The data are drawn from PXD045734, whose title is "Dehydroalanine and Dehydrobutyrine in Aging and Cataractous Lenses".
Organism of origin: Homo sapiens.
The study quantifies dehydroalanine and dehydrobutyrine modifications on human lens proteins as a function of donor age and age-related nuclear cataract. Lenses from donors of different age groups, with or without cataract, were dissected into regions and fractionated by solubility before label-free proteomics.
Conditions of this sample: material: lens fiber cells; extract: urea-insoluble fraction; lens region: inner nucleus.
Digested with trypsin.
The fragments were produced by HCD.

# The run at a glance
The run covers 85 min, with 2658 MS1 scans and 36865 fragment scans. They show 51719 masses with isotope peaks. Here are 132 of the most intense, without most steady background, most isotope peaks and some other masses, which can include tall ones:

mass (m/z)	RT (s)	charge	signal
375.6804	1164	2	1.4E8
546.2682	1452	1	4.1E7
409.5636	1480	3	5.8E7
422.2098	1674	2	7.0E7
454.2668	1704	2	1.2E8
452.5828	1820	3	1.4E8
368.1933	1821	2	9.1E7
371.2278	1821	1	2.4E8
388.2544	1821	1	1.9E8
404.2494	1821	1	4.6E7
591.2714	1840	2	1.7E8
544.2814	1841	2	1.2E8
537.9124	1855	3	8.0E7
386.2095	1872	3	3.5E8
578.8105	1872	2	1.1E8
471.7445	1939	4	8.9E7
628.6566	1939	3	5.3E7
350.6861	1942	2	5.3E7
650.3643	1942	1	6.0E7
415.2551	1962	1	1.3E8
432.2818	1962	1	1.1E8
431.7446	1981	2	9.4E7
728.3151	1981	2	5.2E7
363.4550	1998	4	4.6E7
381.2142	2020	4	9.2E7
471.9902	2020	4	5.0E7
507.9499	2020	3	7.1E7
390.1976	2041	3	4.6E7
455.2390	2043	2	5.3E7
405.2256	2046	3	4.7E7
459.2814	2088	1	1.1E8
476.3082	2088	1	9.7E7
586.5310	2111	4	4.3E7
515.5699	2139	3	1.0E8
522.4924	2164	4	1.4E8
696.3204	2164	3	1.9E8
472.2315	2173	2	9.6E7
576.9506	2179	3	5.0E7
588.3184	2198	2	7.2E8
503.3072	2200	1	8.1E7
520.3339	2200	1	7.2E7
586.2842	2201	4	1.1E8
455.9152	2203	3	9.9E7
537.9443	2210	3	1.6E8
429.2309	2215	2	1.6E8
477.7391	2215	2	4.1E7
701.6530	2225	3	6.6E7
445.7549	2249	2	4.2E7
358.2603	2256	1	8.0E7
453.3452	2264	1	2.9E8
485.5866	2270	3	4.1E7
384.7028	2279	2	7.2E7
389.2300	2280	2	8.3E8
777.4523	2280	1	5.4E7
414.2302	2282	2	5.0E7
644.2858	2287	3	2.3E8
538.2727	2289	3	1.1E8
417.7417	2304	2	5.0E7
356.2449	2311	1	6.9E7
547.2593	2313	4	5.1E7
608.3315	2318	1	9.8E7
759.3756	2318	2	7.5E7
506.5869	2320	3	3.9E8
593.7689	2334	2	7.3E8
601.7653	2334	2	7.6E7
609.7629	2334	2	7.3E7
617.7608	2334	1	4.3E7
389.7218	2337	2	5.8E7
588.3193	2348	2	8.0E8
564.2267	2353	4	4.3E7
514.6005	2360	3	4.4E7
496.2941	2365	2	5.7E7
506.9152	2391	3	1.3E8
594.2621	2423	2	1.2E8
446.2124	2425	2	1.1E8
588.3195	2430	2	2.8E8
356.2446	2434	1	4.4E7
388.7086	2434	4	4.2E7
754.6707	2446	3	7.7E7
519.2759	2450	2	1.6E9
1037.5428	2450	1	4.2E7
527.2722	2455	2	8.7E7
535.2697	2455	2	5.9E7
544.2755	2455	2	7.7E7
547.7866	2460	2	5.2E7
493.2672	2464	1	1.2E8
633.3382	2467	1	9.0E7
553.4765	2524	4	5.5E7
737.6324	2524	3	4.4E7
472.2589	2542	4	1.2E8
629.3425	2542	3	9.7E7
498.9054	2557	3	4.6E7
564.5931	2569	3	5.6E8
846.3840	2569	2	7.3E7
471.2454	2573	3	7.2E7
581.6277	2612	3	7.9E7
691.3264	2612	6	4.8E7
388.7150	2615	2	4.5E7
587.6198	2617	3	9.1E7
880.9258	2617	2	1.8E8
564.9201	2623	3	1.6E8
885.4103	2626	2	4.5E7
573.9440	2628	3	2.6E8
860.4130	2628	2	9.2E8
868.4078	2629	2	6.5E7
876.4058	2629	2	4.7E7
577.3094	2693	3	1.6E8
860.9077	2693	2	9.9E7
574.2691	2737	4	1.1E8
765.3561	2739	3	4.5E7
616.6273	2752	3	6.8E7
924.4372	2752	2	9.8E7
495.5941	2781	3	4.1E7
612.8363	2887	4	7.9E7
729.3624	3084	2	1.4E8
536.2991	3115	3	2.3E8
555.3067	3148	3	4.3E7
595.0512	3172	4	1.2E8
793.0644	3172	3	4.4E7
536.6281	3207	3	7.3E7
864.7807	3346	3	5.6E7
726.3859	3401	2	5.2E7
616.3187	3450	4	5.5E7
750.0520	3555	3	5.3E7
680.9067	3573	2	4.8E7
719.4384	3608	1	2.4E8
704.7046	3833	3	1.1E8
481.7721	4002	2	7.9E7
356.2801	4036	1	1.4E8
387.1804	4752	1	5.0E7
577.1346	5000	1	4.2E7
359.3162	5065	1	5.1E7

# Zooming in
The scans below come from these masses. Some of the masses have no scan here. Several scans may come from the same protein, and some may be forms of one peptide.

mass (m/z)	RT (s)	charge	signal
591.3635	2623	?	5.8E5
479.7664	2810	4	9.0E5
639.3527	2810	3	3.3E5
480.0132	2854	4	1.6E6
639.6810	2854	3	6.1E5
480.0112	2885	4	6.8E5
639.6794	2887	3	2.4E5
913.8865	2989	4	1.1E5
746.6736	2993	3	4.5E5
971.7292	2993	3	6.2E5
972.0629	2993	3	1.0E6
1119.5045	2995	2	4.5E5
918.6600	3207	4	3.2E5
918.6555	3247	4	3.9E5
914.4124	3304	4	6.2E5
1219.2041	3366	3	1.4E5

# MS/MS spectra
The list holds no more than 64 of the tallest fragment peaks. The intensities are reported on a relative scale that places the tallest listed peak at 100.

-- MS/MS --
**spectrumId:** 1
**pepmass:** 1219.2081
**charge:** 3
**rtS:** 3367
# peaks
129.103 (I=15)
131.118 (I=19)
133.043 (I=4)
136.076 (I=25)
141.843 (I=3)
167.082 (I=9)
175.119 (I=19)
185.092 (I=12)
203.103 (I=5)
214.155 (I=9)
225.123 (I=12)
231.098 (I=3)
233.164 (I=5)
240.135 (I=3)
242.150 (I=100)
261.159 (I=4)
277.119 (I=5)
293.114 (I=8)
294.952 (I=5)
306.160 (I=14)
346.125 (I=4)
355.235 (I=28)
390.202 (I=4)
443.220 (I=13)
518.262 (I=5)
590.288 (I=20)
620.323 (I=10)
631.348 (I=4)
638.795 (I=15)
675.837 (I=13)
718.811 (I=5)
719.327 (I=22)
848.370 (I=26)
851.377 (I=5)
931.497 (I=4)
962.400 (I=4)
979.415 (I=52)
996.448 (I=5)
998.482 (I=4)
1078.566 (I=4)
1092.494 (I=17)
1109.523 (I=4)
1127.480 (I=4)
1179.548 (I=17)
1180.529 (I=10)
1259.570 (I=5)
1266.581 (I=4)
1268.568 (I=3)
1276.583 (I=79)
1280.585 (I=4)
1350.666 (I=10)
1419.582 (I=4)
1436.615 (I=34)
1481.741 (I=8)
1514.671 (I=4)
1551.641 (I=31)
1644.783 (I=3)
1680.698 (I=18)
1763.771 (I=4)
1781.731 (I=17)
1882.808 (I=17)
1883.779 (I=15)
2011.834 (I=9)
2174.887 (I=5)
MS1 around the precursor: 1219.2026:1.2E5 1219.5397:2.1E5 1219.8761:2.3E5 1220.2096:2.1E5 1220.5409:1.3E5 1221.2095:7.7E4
Possible peptides: {"IQIFEKGDFSGQMYETTEDC[Carbamidomethyl]PSIMEQ[Deamidated]FHMR": "firm, 99%"}
Peak labels: 175.119 = y(1), 306.160 = y(2), 443.220 = y(3), 590.288 = y(4), 719.327 = y(5), 848.370 = y(6), 979.415 = y(7), 1092.494 = y(8), 1276.583 = y(10), 638.795 = y(10)²⁺, 1436.615 = y(11), 718.811 = y(11)²⁺, 1551.641 = y(12), 1680.698 = y(13), 1781.731 = y(14), 2011.834 = y(16), 2174.887 = y(17), 242.150 = b(2), 355.235 = b(3), 631.348 = b(5), 931.497 = b(8), 1078.566 = b(9), 1350.666 = b(12), 675.837 = b(12)²⁺, 1644.783 = b(14), 1419.582 = y(11)-NH3, 225.123 = b(2)-NH3, 214.155 = a(2), 167.082 = internal PS-H2O, 185.092 = internal PS, 203.103 = internal TT, 231.098 = internal ET, 233.164 = internal IF-CO, 261.159 = internal IF, 277.119 = internal FE, 293.114 = internal YE, 346.125 = internal TED, 390.202 = internal IFE, 518.262 = internal QIFE, 133.043 = C(cam) immonium, 136.076 = Y immonium

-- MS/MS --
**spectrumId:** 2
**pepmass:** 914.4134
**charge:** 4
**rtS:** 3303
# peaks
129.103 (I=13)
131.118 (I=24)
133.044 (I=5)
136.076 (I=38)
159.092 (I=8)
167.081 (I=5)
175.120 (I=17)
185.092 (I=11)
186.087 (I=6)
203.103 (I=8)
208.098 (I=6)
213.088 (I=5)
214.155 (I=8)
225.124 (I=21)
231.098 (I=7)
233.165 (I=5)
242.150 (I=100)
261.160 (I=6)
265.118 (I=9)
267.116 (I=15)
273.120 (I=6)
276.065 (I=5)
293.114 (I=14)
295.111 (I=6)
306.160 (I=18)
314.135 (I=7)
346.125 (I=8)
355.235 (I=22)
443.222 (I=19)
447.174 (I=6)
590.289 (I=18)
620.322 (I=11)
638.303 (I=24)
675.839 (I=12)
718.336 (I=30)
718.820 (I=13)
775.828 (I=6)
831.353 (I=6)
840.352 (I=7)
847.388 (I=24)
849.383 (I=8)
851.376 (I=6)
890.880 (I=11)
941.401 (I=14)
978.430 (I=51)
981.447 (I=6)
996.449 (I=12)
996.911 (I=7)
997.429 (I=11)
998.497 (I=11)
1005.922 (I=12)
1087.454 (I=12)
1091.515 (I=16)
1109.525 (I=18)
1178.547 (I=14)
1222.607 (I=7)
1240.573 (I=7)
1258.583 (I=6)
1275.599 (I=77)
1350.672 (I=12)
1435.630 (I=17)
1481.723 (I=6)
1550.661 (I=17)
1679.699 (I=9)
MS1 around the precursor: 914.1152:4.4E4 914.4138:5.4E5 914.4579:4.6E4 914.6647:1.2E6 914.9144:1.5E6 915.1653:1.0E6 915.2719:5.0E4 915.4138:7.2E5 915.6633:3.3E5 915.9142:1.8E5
Compared with scan 1, this peptide measures about 0.98 Da lighter. Shared peaks include scan 1's b(2), b(3), b(12), b(12)²⁺, y(1), y(2), y(3) and y(4). Shifted by that mass, divided by the ion's charge: that scan's y(6) to 847.388, y(7) to 978.430, y(8) to 1091.515, y(10) to 1275.599, y(10)²⁺ to 638.303.
Possible peptides: {"IQIFEKGDFSGQMYETTEDC[Carbamidomethyl]PSIMEQFHMR": "firm, 99%"}
Peak labels: 175.120 = y(1), 306.160 = y(2), 443.222 = y(3), 590.289 = y(4), 847.388 = y(6), 978.430 = y(7), 1091.515 = y(8), 1178.547 = y(9), 1275.599 = y(10), 638.303 = y(10)²⁺, 1435.630 = y(11), 1550.661 = y(12), 775.828 = y(12)²⁺, 1679.699 = y(13), 840.352 = y(13)²⁺, 890.880 = y(14)²⁺, 941.401 = y(15)²⁺, 1005.922 = y(16)²⁺, 1087.454 = y(17)²⁺, 242.150 = b(2), 355.235 = b(3), 1222.607 = b(11), 1350.672 = b(12), 675.839 = b(12)²⁺, 1481.723 = b(13), 1258.583 = y(10)-NH3, 831.353 = y(13)-H2O²⁺, 996.911 = y(16)-H2O²⁺, 225.124 = b(2)-NH3, 214.155 = a(2), 167.081 = internal PS-H2O, 185.092 = internal PS, 186.087 = internal GQ, 203.103 = internal TT, 213.088 = internal ET-H2O, 231.098 = internal ET, 233.165 = internal IF-CO, 261.160 = internal IF, 265.118 = internal YE-CO, 267.116 = internal MY-CO, 273.120 = internal SGQ, 276.065 = internal DC[Carbamidomethyl], 293.114 = internal YE, 295.111 = internal MY, 346.125 = internal TED, 447.174 = internal TTED, 133.044 = C(cam) immonium, 136.076 = Y immonium

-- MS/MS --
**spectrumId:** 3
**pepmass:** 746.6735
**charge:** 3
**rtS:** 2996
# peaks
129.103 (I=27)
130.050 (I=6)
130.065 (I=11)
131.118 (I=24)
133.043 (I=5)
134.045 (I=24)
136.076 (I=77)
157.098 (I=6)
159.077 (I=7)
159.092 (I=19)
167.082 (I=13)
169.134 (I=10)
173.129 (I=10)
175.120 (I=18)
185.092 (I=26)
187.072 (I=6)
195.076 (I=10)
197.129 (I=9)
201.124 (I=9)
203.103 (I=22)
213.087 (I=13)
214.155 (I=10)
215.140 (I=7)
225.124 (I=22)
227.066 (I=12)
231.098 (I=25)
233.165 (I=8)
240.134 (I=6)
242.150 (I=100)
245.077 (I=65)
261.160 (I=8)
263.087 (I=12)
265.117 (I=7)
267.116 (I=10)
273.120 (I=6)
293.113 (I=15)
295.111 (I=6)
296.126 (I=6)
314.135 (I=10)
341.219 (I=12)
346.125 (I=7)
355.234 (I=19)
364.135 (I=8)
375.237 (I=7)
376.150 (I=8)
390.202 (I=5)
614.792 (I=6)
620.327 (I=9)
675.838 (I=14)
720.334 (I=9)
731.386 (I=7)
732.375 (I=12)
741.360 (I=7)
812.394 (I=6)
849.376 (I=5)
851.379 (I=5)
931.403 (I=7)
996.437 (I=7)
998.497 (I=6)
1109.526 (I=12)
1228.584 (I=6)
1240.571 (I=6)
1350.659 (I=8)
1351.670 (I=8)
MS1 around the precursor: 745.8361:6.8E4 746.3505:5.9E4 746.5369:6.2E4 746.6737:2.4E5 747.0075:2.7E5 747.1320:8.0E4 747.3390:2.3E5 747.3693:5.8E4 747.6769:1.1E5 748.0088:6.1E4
Compared with scan 2, the neutral mass is about 1416.63 Da lighter. Shared peaks include scan 2's b(2), b(3), b(12) and b(12)²⁺.
Possible peptides: {"IQIFEKGDFSGQMYETTED": "good, 90%"}
Peak labels: 134.045 = y(1), 263.087 = y(2), 364.135 = y(3), 242.150 = b(2), 355.234 = b(3), 1350.659 = b(12), 675.838 = b(12)²⁺, 741.360 = b(13)²⁺, 245.077 = y(2)-H2O, 346.125 = y(3)-H2O, 225.124 = b(2)-NH3, 214.155 = a(2), 185.092 = internal TT-H2O, 203.103 = internal TT, 213.087 = internal ET-H2O, 231.098 = internal ET, 233.165 = internal IF-CO, 261.160 = internal IF, 265.117 = internal YE-CO, 267.116 = internal MY-CO, 273.120 = internal SGQ, 293.113 = internal YE, 295.111 = internal MY, 390.202 = internal IFE, 136.076 = Y immonium, 1351.670 = b(12)+i

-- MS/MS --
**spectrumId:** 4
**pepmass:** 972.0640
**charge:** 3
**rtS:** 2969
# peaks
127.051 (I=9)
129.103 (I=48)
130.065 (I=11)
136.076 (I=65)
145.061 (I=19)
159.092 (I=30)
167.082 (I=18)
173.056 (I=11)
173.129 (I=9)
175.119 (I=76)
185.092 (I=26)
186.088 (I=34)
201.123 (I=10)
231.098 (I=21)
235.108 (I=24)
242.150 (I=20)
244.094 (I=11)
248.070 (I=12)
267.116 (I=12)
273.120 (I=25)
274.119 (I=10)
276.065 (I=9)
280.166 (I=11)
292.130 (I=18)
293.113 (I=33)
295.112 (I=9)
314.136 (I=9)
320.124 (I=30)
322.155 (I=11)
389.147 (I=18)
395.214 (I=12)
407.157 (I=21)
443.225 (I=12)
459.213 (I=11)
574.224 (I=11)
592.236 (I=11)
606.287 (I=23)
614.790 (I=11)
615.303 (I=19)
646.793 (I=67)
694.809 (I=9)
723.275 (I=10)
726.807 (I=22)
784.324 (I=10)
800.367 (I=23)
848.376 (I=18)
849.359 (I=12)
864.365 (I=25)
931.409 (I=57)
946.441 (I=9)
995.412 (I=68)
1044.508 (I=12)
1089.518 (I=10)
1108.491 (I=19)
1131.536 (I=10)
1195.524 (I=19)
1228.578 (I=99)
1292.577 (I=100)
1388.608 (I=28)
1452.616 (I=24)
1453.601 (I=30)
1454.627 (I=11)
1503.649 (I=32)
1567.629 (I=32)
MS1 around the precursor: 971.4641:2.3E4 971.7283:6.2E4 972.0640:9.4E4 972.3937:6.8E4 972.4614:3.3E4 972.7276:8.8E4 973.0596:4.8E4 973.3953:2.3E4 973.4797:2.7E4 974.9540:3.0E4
Possible peptides: {"GDFSGQMYETTEDC[Carbamidomethyl]PSIMEQ[Deamidated]FHM[Oxidation]R picked at isotope +1": "good, 90%"}
Peak labels: 175.119 = y(1), 322.155 = y(2), 459.213 = y(3), 606.287 = y(4), 864.365 = y(6), 995.412 = y(7), 1108.491 = y(8), 1195.524 = y(9), 1292.577 = y(10), 646.793 = y(10)²⁺, 1452.616 = y(11), 726.807 = y(11)²⁺, 1567.629 = y(12), 784.324 = y(12)²⁺, 173.056 = b(2), 320.124 = b(3), 407.157 = b(4), 592.236 = b(6), 723.275 = b(7), 395.214 = y(3)-CH4SO, 800.367 = y(6)-CH4SO, 931.409 = y(7)-CH4SO, 1228.578 = y(10)-CH4SO, 614.790 = y(10)-CH4SO²⁺, 1388.608 = y(11)-CH4SO, 694.809 = y(11)-CH4SO²⁺, 389.147 = b(4)-H2O, 574.224 = b(6)-H2O, 145.061 = a(2), 292.130 = a(3), 167.082 = internal PS-H2O, 173.129 = internal SI-CO, 185.092 = internal PS, 186.088 = internal GQ, 201.123 = internal SI, 231.098 = internal ET, 235.108 = internal FS, 248.070 = internal DC[Carbamidomethyl]-CO, 267.116 = internal MY-CO, 273.120 = internal SGQ, 276.065 = internal DC[Carbamidomethyl], 293.113 = internal YE, 295.112 = internal MY, 136.076 = Y immonium

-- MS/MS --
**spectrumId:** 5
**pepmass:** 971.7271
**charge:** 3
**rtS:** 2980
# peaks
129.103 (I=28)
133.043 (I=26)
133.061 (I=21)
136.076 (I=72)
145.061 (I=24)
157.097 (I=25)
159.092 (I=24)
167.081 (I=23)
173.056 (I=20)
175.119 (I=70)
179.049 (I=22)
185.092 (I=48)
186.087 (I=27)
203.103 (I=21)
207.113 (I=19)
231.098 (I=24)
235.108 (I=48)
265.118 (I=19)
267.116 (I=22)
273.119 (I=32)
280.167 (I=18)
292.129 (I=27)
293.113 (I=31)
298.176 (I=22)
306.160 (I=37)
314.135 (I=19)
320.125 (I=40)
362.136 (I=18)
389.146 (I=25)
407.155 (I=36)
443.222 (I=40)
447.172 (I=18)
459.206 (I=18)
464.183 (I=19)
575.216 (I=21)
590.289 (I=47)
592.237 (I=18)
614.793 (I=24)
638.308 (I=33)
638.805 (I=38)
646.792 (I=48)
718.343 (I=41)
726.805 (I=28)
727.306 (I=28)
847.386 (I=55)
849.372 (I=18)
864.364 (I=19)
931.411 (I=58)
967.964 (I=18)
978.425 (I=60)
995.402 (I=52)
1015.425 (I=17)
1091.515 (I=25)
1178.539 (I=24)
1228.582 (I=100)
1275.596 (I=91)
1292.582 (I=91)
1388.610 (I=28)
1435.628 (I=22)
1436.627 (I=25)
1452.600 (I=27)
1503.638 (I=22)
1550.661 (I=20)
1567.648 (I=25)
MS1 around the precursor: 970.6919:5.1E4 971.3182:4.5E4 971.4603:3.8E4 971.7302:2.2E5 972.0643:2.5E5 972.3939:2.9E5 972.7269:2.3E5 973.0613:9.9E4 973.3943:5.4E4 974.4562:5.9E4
Against scan 1, the neutral mass is about 742.44 Da lighter. Recurring here: that scan's y(1), y(2), y(3) and y(4).
Possible peptides: {"GDFSGQMYETTEDC[Carbamidomethyl]PSIM[Oxidation]EQ[Deamidated]FHMR": "good, 90%", "GDFSGQMYETTEDC[Carbamidomethyl]PSIMEQ[Deamidated]FH[Oxidation]MR": "speculative, 5%"}
The peaks do not settle the modification site.
Peak labels, taking the likeliest candidate: 175.119 = y(1), 306.160 = y(2), 443.222 = y(3), 590.289 = y(4), 995.402 = y(7), 1292.582 = y(10), 646.792 = y(10)²⁺, 1452.600 = y(11), 726.805 = y(11)²⁺, 1567.648 = y(12), 173.056 = b(2), 320.125 = b(3), 407.155 = b(4), 464.183 = b(5), 592.237 = b(6), 931.411 = y(7)-CH4SO, 1228.582 = y(10)-CH4SO, 614.793 = y(10)-CH4SO²⁺, 1388.610 = y(11)-CH4SO, 1503.638 = y(12)-CH4SO, 389.146 = b(4)-H2O, 575.216 = b(6)-NH3, 145.061 = a(2), 292.129 = a(3), 273.119 = internal SGQ, 280.167 = internal PSI-H2O, 298.176 = internal PSI, 447.172 = internal TTED, 133.043 = C(cam) immonium, 136.076 = Y immonium, 727.306 = y(11)²⁺+i

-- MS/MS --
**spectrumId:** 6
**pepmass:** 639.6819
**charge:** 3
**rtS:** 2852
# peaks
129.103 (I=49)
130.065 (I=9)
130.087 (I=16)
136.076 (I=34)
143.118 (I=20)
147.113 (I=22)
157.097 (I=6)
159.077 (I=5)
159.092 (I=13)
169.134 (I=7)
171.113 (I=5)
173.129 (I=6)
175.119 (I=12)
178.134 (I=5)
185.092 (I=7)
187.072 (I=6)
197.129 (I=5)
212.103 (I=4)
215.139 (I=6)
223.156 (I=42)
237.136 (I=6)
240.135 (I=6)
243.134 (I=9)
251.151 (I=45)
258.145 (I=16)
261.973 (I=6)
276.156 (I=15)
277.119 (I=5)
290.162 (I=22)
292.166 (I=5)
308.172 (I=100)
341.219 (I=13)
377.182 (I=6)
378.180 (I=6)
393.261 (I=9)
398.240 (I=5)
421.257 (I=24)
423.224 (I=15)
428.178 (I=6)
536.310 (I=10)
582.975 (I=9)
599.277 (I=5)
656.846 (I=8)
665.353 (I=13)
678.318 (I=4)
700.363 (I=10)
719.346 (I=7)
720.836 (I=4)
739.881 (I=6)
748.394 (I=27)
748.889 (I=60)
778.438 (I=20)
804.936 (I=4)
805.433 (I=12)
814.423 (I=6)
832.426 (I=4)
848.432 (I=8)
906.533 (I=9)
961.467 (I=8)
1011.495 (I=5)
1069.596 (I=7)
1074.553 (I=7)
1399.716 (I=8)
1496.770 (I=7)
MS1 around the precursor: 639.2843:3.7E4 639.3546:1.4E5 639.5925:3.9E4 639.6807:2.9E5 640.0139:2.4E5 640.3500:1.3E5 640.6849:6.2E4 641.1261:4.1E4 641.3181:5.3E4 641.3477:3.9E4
Possible peptides: {"AVHLPSGGQ[Deamidated]YKIQ[Deamidated]IFEK": "good, 95%"}
Peak labels: 147.113 = y(1), 276.156 = y(2), 423.224 = y(3), 536.310 = y(4), 665.353 = y(5), 778.438 = y(6), 906.533 = y(7), 1069.596 = y(8), 656.846 = y(11)²⁺, 1399.716 = y(12), 700.363 = y(12)²⁺, 1496.770 = y(13), 748.889 = y(13)²⁺, 805.433 = y(14)²⁺, 582.975 = y(15)³⁺, 171.113 = b(2), 308.172 = b(3), 421.257 = b(4), 848.432 = b(9), 1011.495 = b(10), 129.103 = y(1)-H2O, 130.087 = y(1)-NH3, 258.145 = y(2)-H2O, 739.881 = y(13)-H2O²⁺, 290.162 = b(3)-H2O, 143.118 = a(2), 393.261 = a(4), 157.097 = internal PS-CO, 159.077 = internal GQ[Deamidated]-CO, 185.092 = internal PS, 187.072 = internal GQ[Deamidated], 215.139 = internal IQ[Deamidated]-CO, 223.156 = internal HL-CO, 237.136 = internal VH, 243.134 = internal IQ[Deamidated], 251.151 = internal HL, 277.119 = internal FE, 292.166 = internal YK, 428.178 = internal PSGGQ[Deamidated], 136.076 = Y immonium

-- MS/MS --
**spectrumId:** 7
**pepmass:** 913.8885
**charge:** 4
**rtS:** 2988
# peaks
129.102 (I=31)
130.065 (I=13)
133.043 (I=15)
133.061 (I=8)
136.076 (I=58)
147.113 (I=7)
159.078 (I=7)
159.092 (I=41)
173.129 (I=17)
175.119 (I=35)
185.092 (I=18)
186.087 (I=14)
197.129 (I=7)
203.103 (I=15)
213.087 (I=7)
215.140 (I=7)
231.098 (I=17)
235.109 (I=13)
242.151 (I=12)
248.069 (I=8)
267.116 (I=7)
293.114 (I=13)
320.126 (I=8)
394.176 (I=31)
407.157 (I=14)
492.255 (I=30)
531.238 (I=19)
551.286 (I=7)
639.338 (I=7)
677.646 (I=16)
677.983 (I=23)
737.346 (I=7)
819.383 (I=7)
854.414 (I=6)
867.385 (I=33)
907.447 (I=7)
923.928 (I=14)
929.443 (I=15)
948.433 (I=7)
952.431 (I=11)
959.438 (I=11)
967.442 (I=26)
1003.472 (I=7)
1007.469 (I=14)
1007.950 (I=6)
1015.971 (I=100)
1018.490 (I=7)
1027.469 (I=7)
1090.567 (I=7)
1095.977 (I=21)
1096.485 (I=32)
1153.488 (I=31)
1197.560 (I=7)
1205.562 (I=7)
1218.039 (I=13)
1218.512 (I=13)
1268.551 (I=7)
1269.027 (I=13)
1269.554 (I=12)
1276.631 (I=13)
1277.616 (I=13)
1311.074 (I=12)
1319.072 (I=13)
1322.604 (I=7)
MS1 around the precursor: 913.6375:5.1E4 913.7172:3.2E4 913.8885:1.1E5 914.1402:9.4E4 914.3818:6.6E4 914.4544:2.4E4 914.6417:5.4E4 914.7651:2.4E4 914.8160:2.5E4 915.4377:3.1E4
Possible peptides: {"GDFSGQMYETTEDC[Carbamidomethyl]PSIMEQ[Deamidated]FHMREIHSC[Carbamidomethyl]K picked at isotope +1": "good, 90%"}
Peak labels: 147.113 = y(1), 394.176 = y(3), 531.238 = y(4), 1197.560 = y(9), 737.346 = y(11)²⁺, 867.385 = y(13)²⁺, 923.928 = y(14)²⁺, 967.442 = y(15)²⁺, 1015.971 = y(16)²⁺, 677.646 = y(16)³⁺, 1095.977 = y(17)²⁺, 1153.488 = y(18)²⁺, 1218.039 = y(19)²⁺, 1268.551 = y(20)²⁺, 1319.072 = y(21)²⁺, 320.126 = b(3), 407.157 = b(4), 129.102 = y(1)-H2O, 1007.469 = y(16)-NH3²⁺, 185.092 = internal PS, 186.087 = internal GQ, 203.103 = internal TT, 213.087 = internal ET-H2O, 231.098 = internal ET, 235.109 = internal FS, 248.069 = internal SC[Carbamidomethyl], 293.114 = internal YE, 133.043 = C(cam) immonium, 136.076 = Y immonium, 677.983 = y(16)³⁺+i, 1096.485 = y(17)²⁺+i

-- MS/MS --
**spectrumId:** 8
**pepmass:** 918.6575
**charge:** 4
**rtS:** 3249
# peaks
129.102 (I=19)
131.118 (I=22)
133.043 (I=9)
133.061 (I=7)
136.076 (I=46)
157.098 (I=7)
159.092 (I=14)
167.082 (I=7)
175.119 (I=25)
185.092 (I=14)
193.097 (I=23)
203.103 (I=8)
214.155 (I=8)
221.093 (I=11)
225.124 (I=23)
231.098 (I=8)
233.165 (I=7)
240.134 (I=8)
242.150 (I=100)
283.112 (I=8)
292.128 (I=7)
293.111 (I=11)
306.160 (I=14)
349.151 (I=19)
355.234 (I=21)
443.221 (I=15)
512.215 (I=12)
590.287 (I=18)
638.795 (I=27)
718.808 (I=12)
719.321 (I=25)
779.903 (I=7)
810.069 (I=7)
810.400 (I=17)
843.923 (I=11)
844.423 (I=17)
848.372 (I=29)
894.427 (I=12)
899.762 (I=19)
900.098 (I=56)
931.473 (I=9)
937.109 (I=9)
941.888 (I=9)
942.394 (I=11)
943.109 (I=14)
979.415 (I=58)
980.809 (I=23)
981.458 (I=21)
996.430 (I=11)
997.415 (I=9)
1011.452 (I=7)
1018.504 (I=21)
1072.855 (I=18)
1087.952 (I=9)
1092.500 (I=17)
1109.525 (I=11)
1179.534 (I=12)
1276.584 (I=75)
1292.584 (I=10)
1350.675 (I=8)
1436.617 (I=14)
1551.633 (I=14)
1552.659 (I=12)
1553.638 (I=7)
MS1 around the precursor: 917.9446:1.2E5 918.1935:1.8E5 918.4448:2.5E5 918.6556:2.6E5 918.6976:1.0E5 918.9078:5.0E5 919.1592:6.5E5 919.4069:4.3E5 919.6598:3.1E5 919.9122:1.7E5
Against scan 1, the neutral mass is about 16.00 Da heavier. Shared peaks include scan 1's y(6), y(7), y(8), y(10), y(10)²⁺, y(11), y(11)²⁺ and y(12).
Possible peptides: {"IQIFEKGDFSGQM[Oxidation]YETTEDC[Carbamidomethyl]PSIMEQ[Deamidated]FHMR": "firm, 99%"}
Peak labels: 175.119 = y(1), 306.160 = y(2), 443.221 = y(3), 590.287 = y(4), 719.321 = y(5), 848.372 = y(6), 979.415 = y(7), 1092.500 = y(8), 1179.534 = y(9), 1276.584 = y(10), 638.795 = y(10)²⁺, 1436.617 = y(11), 718.808 = y(11)²⁺, 1551.633 = y(12), 941.888 = y(15)²⁺, 1087.952 = y(17)²⁺, 242.150 = b(2), 355.234 = b(3), 1350.675 = b(12), 997.415 = y(16)-H2O²⁺, 225.124 = b(2)-NH3, 214.155 = a(2), 157.098 = internal PS-CO, 167.082 = internal PS-H2O, 185.092 = internal PS, 203.103 = internal TT, 231.098 = internal ET, 292.128 = internal FSG, 293.111 = internal YE, 133.043 = C(cam) immonium, 136.076 = Y immonium, 942.394 = y(15)²⁺+i

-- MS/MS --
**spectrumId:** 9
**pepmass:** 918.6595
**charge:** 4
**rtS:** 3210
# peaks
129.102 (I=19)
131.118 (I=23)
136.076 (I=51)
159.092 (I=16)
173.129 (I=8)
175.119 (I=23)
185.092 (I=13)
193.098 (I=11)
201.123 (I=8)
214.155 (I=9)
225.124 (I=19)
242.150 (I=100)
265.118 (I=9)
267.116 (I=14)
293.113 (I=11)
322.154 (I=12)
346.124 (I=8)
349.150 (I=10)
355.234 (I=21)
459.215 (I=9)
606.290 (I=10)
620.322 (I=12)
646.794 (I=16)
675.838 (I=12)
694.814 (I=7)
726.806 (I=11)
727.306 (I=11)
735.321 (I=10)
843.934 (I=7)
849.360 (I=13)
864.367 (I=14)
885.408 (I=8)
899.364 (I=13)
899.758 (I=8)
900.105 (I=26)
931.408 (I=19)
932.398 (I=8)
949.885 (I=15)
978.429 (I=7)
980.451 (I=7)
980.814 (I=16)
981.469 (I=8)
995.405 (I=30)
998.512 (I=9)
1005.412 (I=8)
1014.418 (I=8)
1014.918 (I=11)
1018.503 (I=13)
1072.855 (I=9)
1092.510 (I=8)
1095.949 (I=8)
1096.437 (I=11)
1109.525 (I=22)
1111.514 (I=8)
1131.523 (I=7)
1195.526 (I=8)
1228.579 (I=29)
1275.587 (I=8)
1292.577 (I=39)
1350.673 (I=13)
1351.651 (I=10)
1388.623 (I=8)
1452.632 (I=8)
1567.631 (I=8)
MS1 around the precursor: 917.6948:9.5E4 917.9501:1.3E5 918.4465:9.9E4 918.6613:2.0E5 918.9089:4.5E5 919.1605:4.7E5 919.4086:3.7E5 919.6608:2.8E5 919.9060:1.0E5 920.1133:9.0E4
Same precursor as scan 8. A modification may sit on another residue here, which would move the fragments between the two sites. The peaks in common include that scan's b(2), b(3), b(12) and y(1).
Possible peptides: {"IQIFEKGDFSGQMYETTEDC[Carbamidomethyl]PSIMEQ[Deamidated]FHM[Oxidation]R": "good, 95%"}
Peak labels: 175.119 = y(1), 322.154 = y(2), 459.215 = y(3), 606.290 = y(4), 735.321 = y(5), 864.367 = y(6), 995.405 = y(7), 1195.526 = y(9), 1292.577 = y(10), 646.794 = y(10)²⁺, 726.806 = y(11)²⁺, 1567.631 = y(12), 899.364 = y(14)²⁺, 949.885 = y(15)²⁺, 1014.418 = y(16)²⁺, 1095.949 = y(17)²⁺, 242.150 = b(2), 355.234 = b(3), 1350.673 = b(12), 675.838 = b(12)²⁺, 931.408 = y(7)-CH4SO, 1131.523 = y(9)-CH4SO, 1228.579 = y(10)-CH4SO, 1005.412 = y(16)-H2O²⁺, 225.124 = b(2)-NH3, 214.155 = a(2), 173.129 = internal SI-CO, 185.092 = internal PS, 201.123 = internal SI, 265.118 = internal YE-CO, 293.113 = internal YE, 346.124 = internal TED, 136.076 = Y immonium, 727.306 = y(11)²⁺+i, 1014.918 = y(16)²⁺+i

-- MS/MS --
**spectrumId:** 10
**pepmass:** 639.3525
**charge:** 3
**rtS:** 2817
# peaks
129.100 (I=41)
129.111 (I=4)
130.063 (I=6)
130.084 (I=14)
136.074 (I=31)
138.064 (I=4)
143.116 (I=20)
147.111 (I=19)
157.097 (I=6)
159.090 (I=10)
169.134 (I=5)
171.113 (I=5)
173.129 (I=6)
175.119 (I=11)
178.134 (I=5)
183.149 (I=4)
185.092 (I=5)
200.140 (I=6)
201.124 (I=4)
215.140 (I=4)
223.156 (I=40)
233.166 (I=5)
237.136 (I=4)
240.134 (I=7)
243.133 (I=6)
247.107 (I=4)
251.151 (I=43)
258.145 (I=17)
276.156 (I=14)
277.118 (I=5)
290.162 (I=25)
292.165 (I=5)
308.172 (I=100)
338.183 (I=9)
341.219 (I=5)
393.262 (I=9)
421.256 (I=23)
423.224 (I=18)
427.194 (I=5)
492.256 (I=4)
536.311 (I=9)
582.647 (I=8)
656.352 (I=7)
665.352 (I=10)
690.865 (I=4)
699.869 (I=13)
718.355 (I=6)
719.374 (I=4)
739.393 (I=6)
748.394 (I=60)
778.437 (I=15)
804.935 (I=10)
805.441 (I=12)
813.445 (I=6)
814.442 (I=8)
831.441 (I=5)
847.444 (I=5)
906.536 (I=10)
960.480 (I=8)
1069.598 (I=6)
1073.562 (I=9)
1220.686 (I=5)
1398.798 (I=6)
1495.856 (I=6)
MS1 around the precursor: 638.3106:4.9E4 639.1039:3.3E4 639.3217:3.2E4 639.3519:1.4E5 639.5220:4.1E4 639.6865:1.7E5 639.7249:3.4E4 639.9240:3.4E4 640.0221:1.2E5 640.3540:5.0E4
Against scan 6, this peptide measures about 0.99 Da lighter. The peaks in common include scan 6's y(1), y(2), y(3), y(4), y(5), y(6), y(7) and y(8). Shifted by that mass, divided by the ion's charge: that scan's b(9) to 847.444, y(11)²⁺ to 656.352, y(12)²⁺ to 699.869, y(13)²⁺ to 748.394, y(14)²⁺ to 804.935.
Possible peptides: {"AVHLPSGGQYKIQ[Deamidated]IFEK": "firm, 99%"}
Peak labels: 147.111 = y(1), 276.156 = y(2), 423.224 = y(3), 536.311 = y(4), 665.352 = y(5), 778.437 = y(6), 906.536 = y(7), 1069.598 = y(8), 656.352 = y(11)²⁺, 699.869 = y(12)²⁺, 748.394 = y(13)²⁺, 804.935 = y(14)²⁺, 582.647 = y(15)³⁺, 171.113 = b(2), 308.172 = b(3), 421.256 = b(4), 847.444 = b(9), 690.865 = b(13)²⁺, 130.084 = y(1)-NH3, 258.145 = y(2)-H2O, 739.393 = y(13)-H2O²⁺, 290.162 = b(3)-H2O, 143.116 = a(2), 393.262 = a(4), 157.097 = internal PS-CO, 185.092 = internal PS, 215.140 = internal IQ[Deamidated]-CO, 223.156 = internal HL-CO, 237.136 = internal VH, 243.133 = internal IQ[Deamidated], 251.151 = internal HL, 277.118 = internal FE, 292.165 = internal YK, 427.194 = internal PSGGQ, 136.074 = Y immonium, 805.441 = y(14)²⁺+i

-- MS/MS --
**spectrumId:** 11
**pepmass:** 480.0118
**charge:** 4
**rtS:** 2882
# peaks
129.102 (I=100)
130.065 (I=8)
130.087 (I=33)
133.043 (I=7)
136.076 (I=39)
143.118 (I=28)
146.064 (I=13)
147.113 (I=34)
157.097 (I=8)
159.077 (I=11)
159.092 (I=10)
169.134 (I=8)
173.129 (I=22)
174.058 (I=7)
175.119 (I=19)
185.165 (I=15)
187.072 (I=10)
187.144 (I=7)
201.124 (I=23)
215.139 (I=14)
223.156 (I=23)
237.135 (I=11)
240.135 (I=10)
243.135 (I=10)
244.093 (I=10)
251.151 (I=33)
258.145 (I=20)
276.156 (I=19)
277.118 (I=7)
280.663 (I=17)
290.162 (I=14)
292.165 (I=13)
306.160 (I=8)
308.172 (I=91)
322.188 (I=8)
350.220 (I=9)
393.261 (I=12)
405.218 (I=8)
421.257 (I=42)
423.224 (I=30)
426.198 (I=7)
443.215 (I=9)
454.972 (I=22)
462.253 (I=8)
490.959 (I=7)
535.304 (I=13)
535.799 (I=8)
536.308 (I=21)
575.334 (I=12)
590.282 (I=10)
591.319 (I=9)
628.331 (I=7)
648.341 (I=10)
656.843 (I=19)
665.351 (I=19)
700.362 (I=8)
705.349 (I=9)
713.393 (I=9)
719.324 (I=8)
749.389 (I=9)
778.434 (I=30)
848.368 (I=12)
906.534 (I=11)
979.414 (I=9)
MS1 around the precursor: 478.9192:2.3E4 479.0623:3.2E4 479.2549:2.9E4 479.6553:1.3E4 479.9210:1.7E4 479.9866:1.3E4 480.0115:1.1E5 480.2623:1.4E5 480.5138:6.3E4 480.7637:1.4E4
Same neutral mass as scan 6, at another charge and at about the same time. Recurring here: scan 6's y(2), y(3), y(4), y(5), y(6), y(7), y(11)²⁺ and y(12)²⁺.
Possible peptides: {"AVHLPSGGQ[Deamidated]YKIQ[Deamidated]IFEK": "good, 95%"}
Peak labels: 147.113 = y(1), 276.156 = y(2), 423.224 = y(3), 536.308 = y(4), 665.351 = y(5), 778.434 = y(6), 906.534 = y(7), 535.304 = y(8)²⁺, 628.331 = y(10)²⁺, 656.843 = y(11)²⁺, 700.362 = y(12)²⁺, 462.253 = y(16)⁴⁺, 308.172 = b(3), 421.257 = b(4), 129.102 = y(1)-H2O, 130.087 = y(1)-NH3, 258.145 = y(2)-H2O, 405.218 = y(3)-H2O, 290.162 = b(3)-H2O, 143.118 = a(2), 393.261 = a(4), 159.077 = internal GQ[Deamidated]-CO, 187.072 = internal GQ[Deamidated], 215.139 = internal IQ[Deamidated]-CO, 223.156 = internal HL-CO, 237.135 = internal VH, 243.135 = internal IQ[Deamidated], 244.093 = internal GGQ[Deamidated], 251.151 = internal HL, 277.118 = internal FE, 292.165 = internal YK, 350.220 = internal VHL, 136.076 = Y immonium

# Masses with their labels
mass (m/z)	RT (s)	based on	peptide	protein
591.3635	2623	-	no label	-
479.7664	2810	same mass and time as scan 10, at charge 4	AVHLPSGGQYKIQ[Deamidated]IFEK	CRYGS
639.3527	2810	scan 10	AVHLPSGGQYKIQ[Deamidated]IFEK	CRYGS
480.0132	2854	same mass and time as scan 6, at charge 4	AVHLPSGGQ[Deamidated]YKIQ[Deamidated]IFEK	CRYGS
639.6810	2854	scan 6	AVHLPSGGQ[Deamidated]YKIQ[Deamidated]IFEK	CRYGS
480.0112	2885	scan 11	AVHLPSGGQ[Deamidated]YKIQ[Deamidated]IFEK	CRYGS
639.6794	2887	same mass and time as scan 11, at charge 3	AVHLPSGGQ[Deamidated]YKIQ[Deamidated]IFEK	CRYGS
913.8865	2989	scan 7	GDFSGQMYETTEDC[Carbamidomethyl]PSIMEQ[Deamidated]FHMREIHSC[Carbamidomethyl]K picked at isotope +1	CRYGS
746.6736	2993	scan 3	IQIFEKGDFSGQMYETTED	CRYGS
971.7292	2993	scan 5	GDFSGQMYETTEDC[Carbamidomethyl]PSIM[Oxidation]EQ[Deamidated]FHMR (site uncertain)	CRYGS
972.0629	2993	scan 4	GDFSGQMYETTEDC[Carbamidomethyl]PSIMEQ[Deamidated]FHM[Oxidation]R picked at isotope +1	CRYGS
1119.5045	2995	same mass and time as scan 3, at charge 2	IQIFEKGDFSGQMYETTED	CRYGS
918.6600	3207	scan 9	IQIFEKGDFSGQMYETTEDC[Carbamidomethyl]PSIMEQ[Deamidated]FHM[Oxidation]R	CRYGS
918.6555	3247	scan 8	IQIFEKGDFSGQM[Oxidation]YETTEDC[Carbamidomethyl]PSIMEQ[Deamidated]FHMR	CRYGS
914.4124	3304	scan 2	IQIFEKGDFSGQMYETTEDC[Carbamidomethyl]PSIMEQFHMR	CRYGS
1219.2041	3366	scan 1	IQIFEKGDFSGQMYETTEDC[Carbamidomethyl]PSIMEQ[Deamidated]FHMR	CRYGS

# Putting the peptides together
- Scans 1, 2, 3, 4, 5, 6, 7, 8, 9, 10 and 11: 5 peptides of Gamma-crystallin S (CRYGS, P22914). These scans cover residues 85-131 of its 178 residues.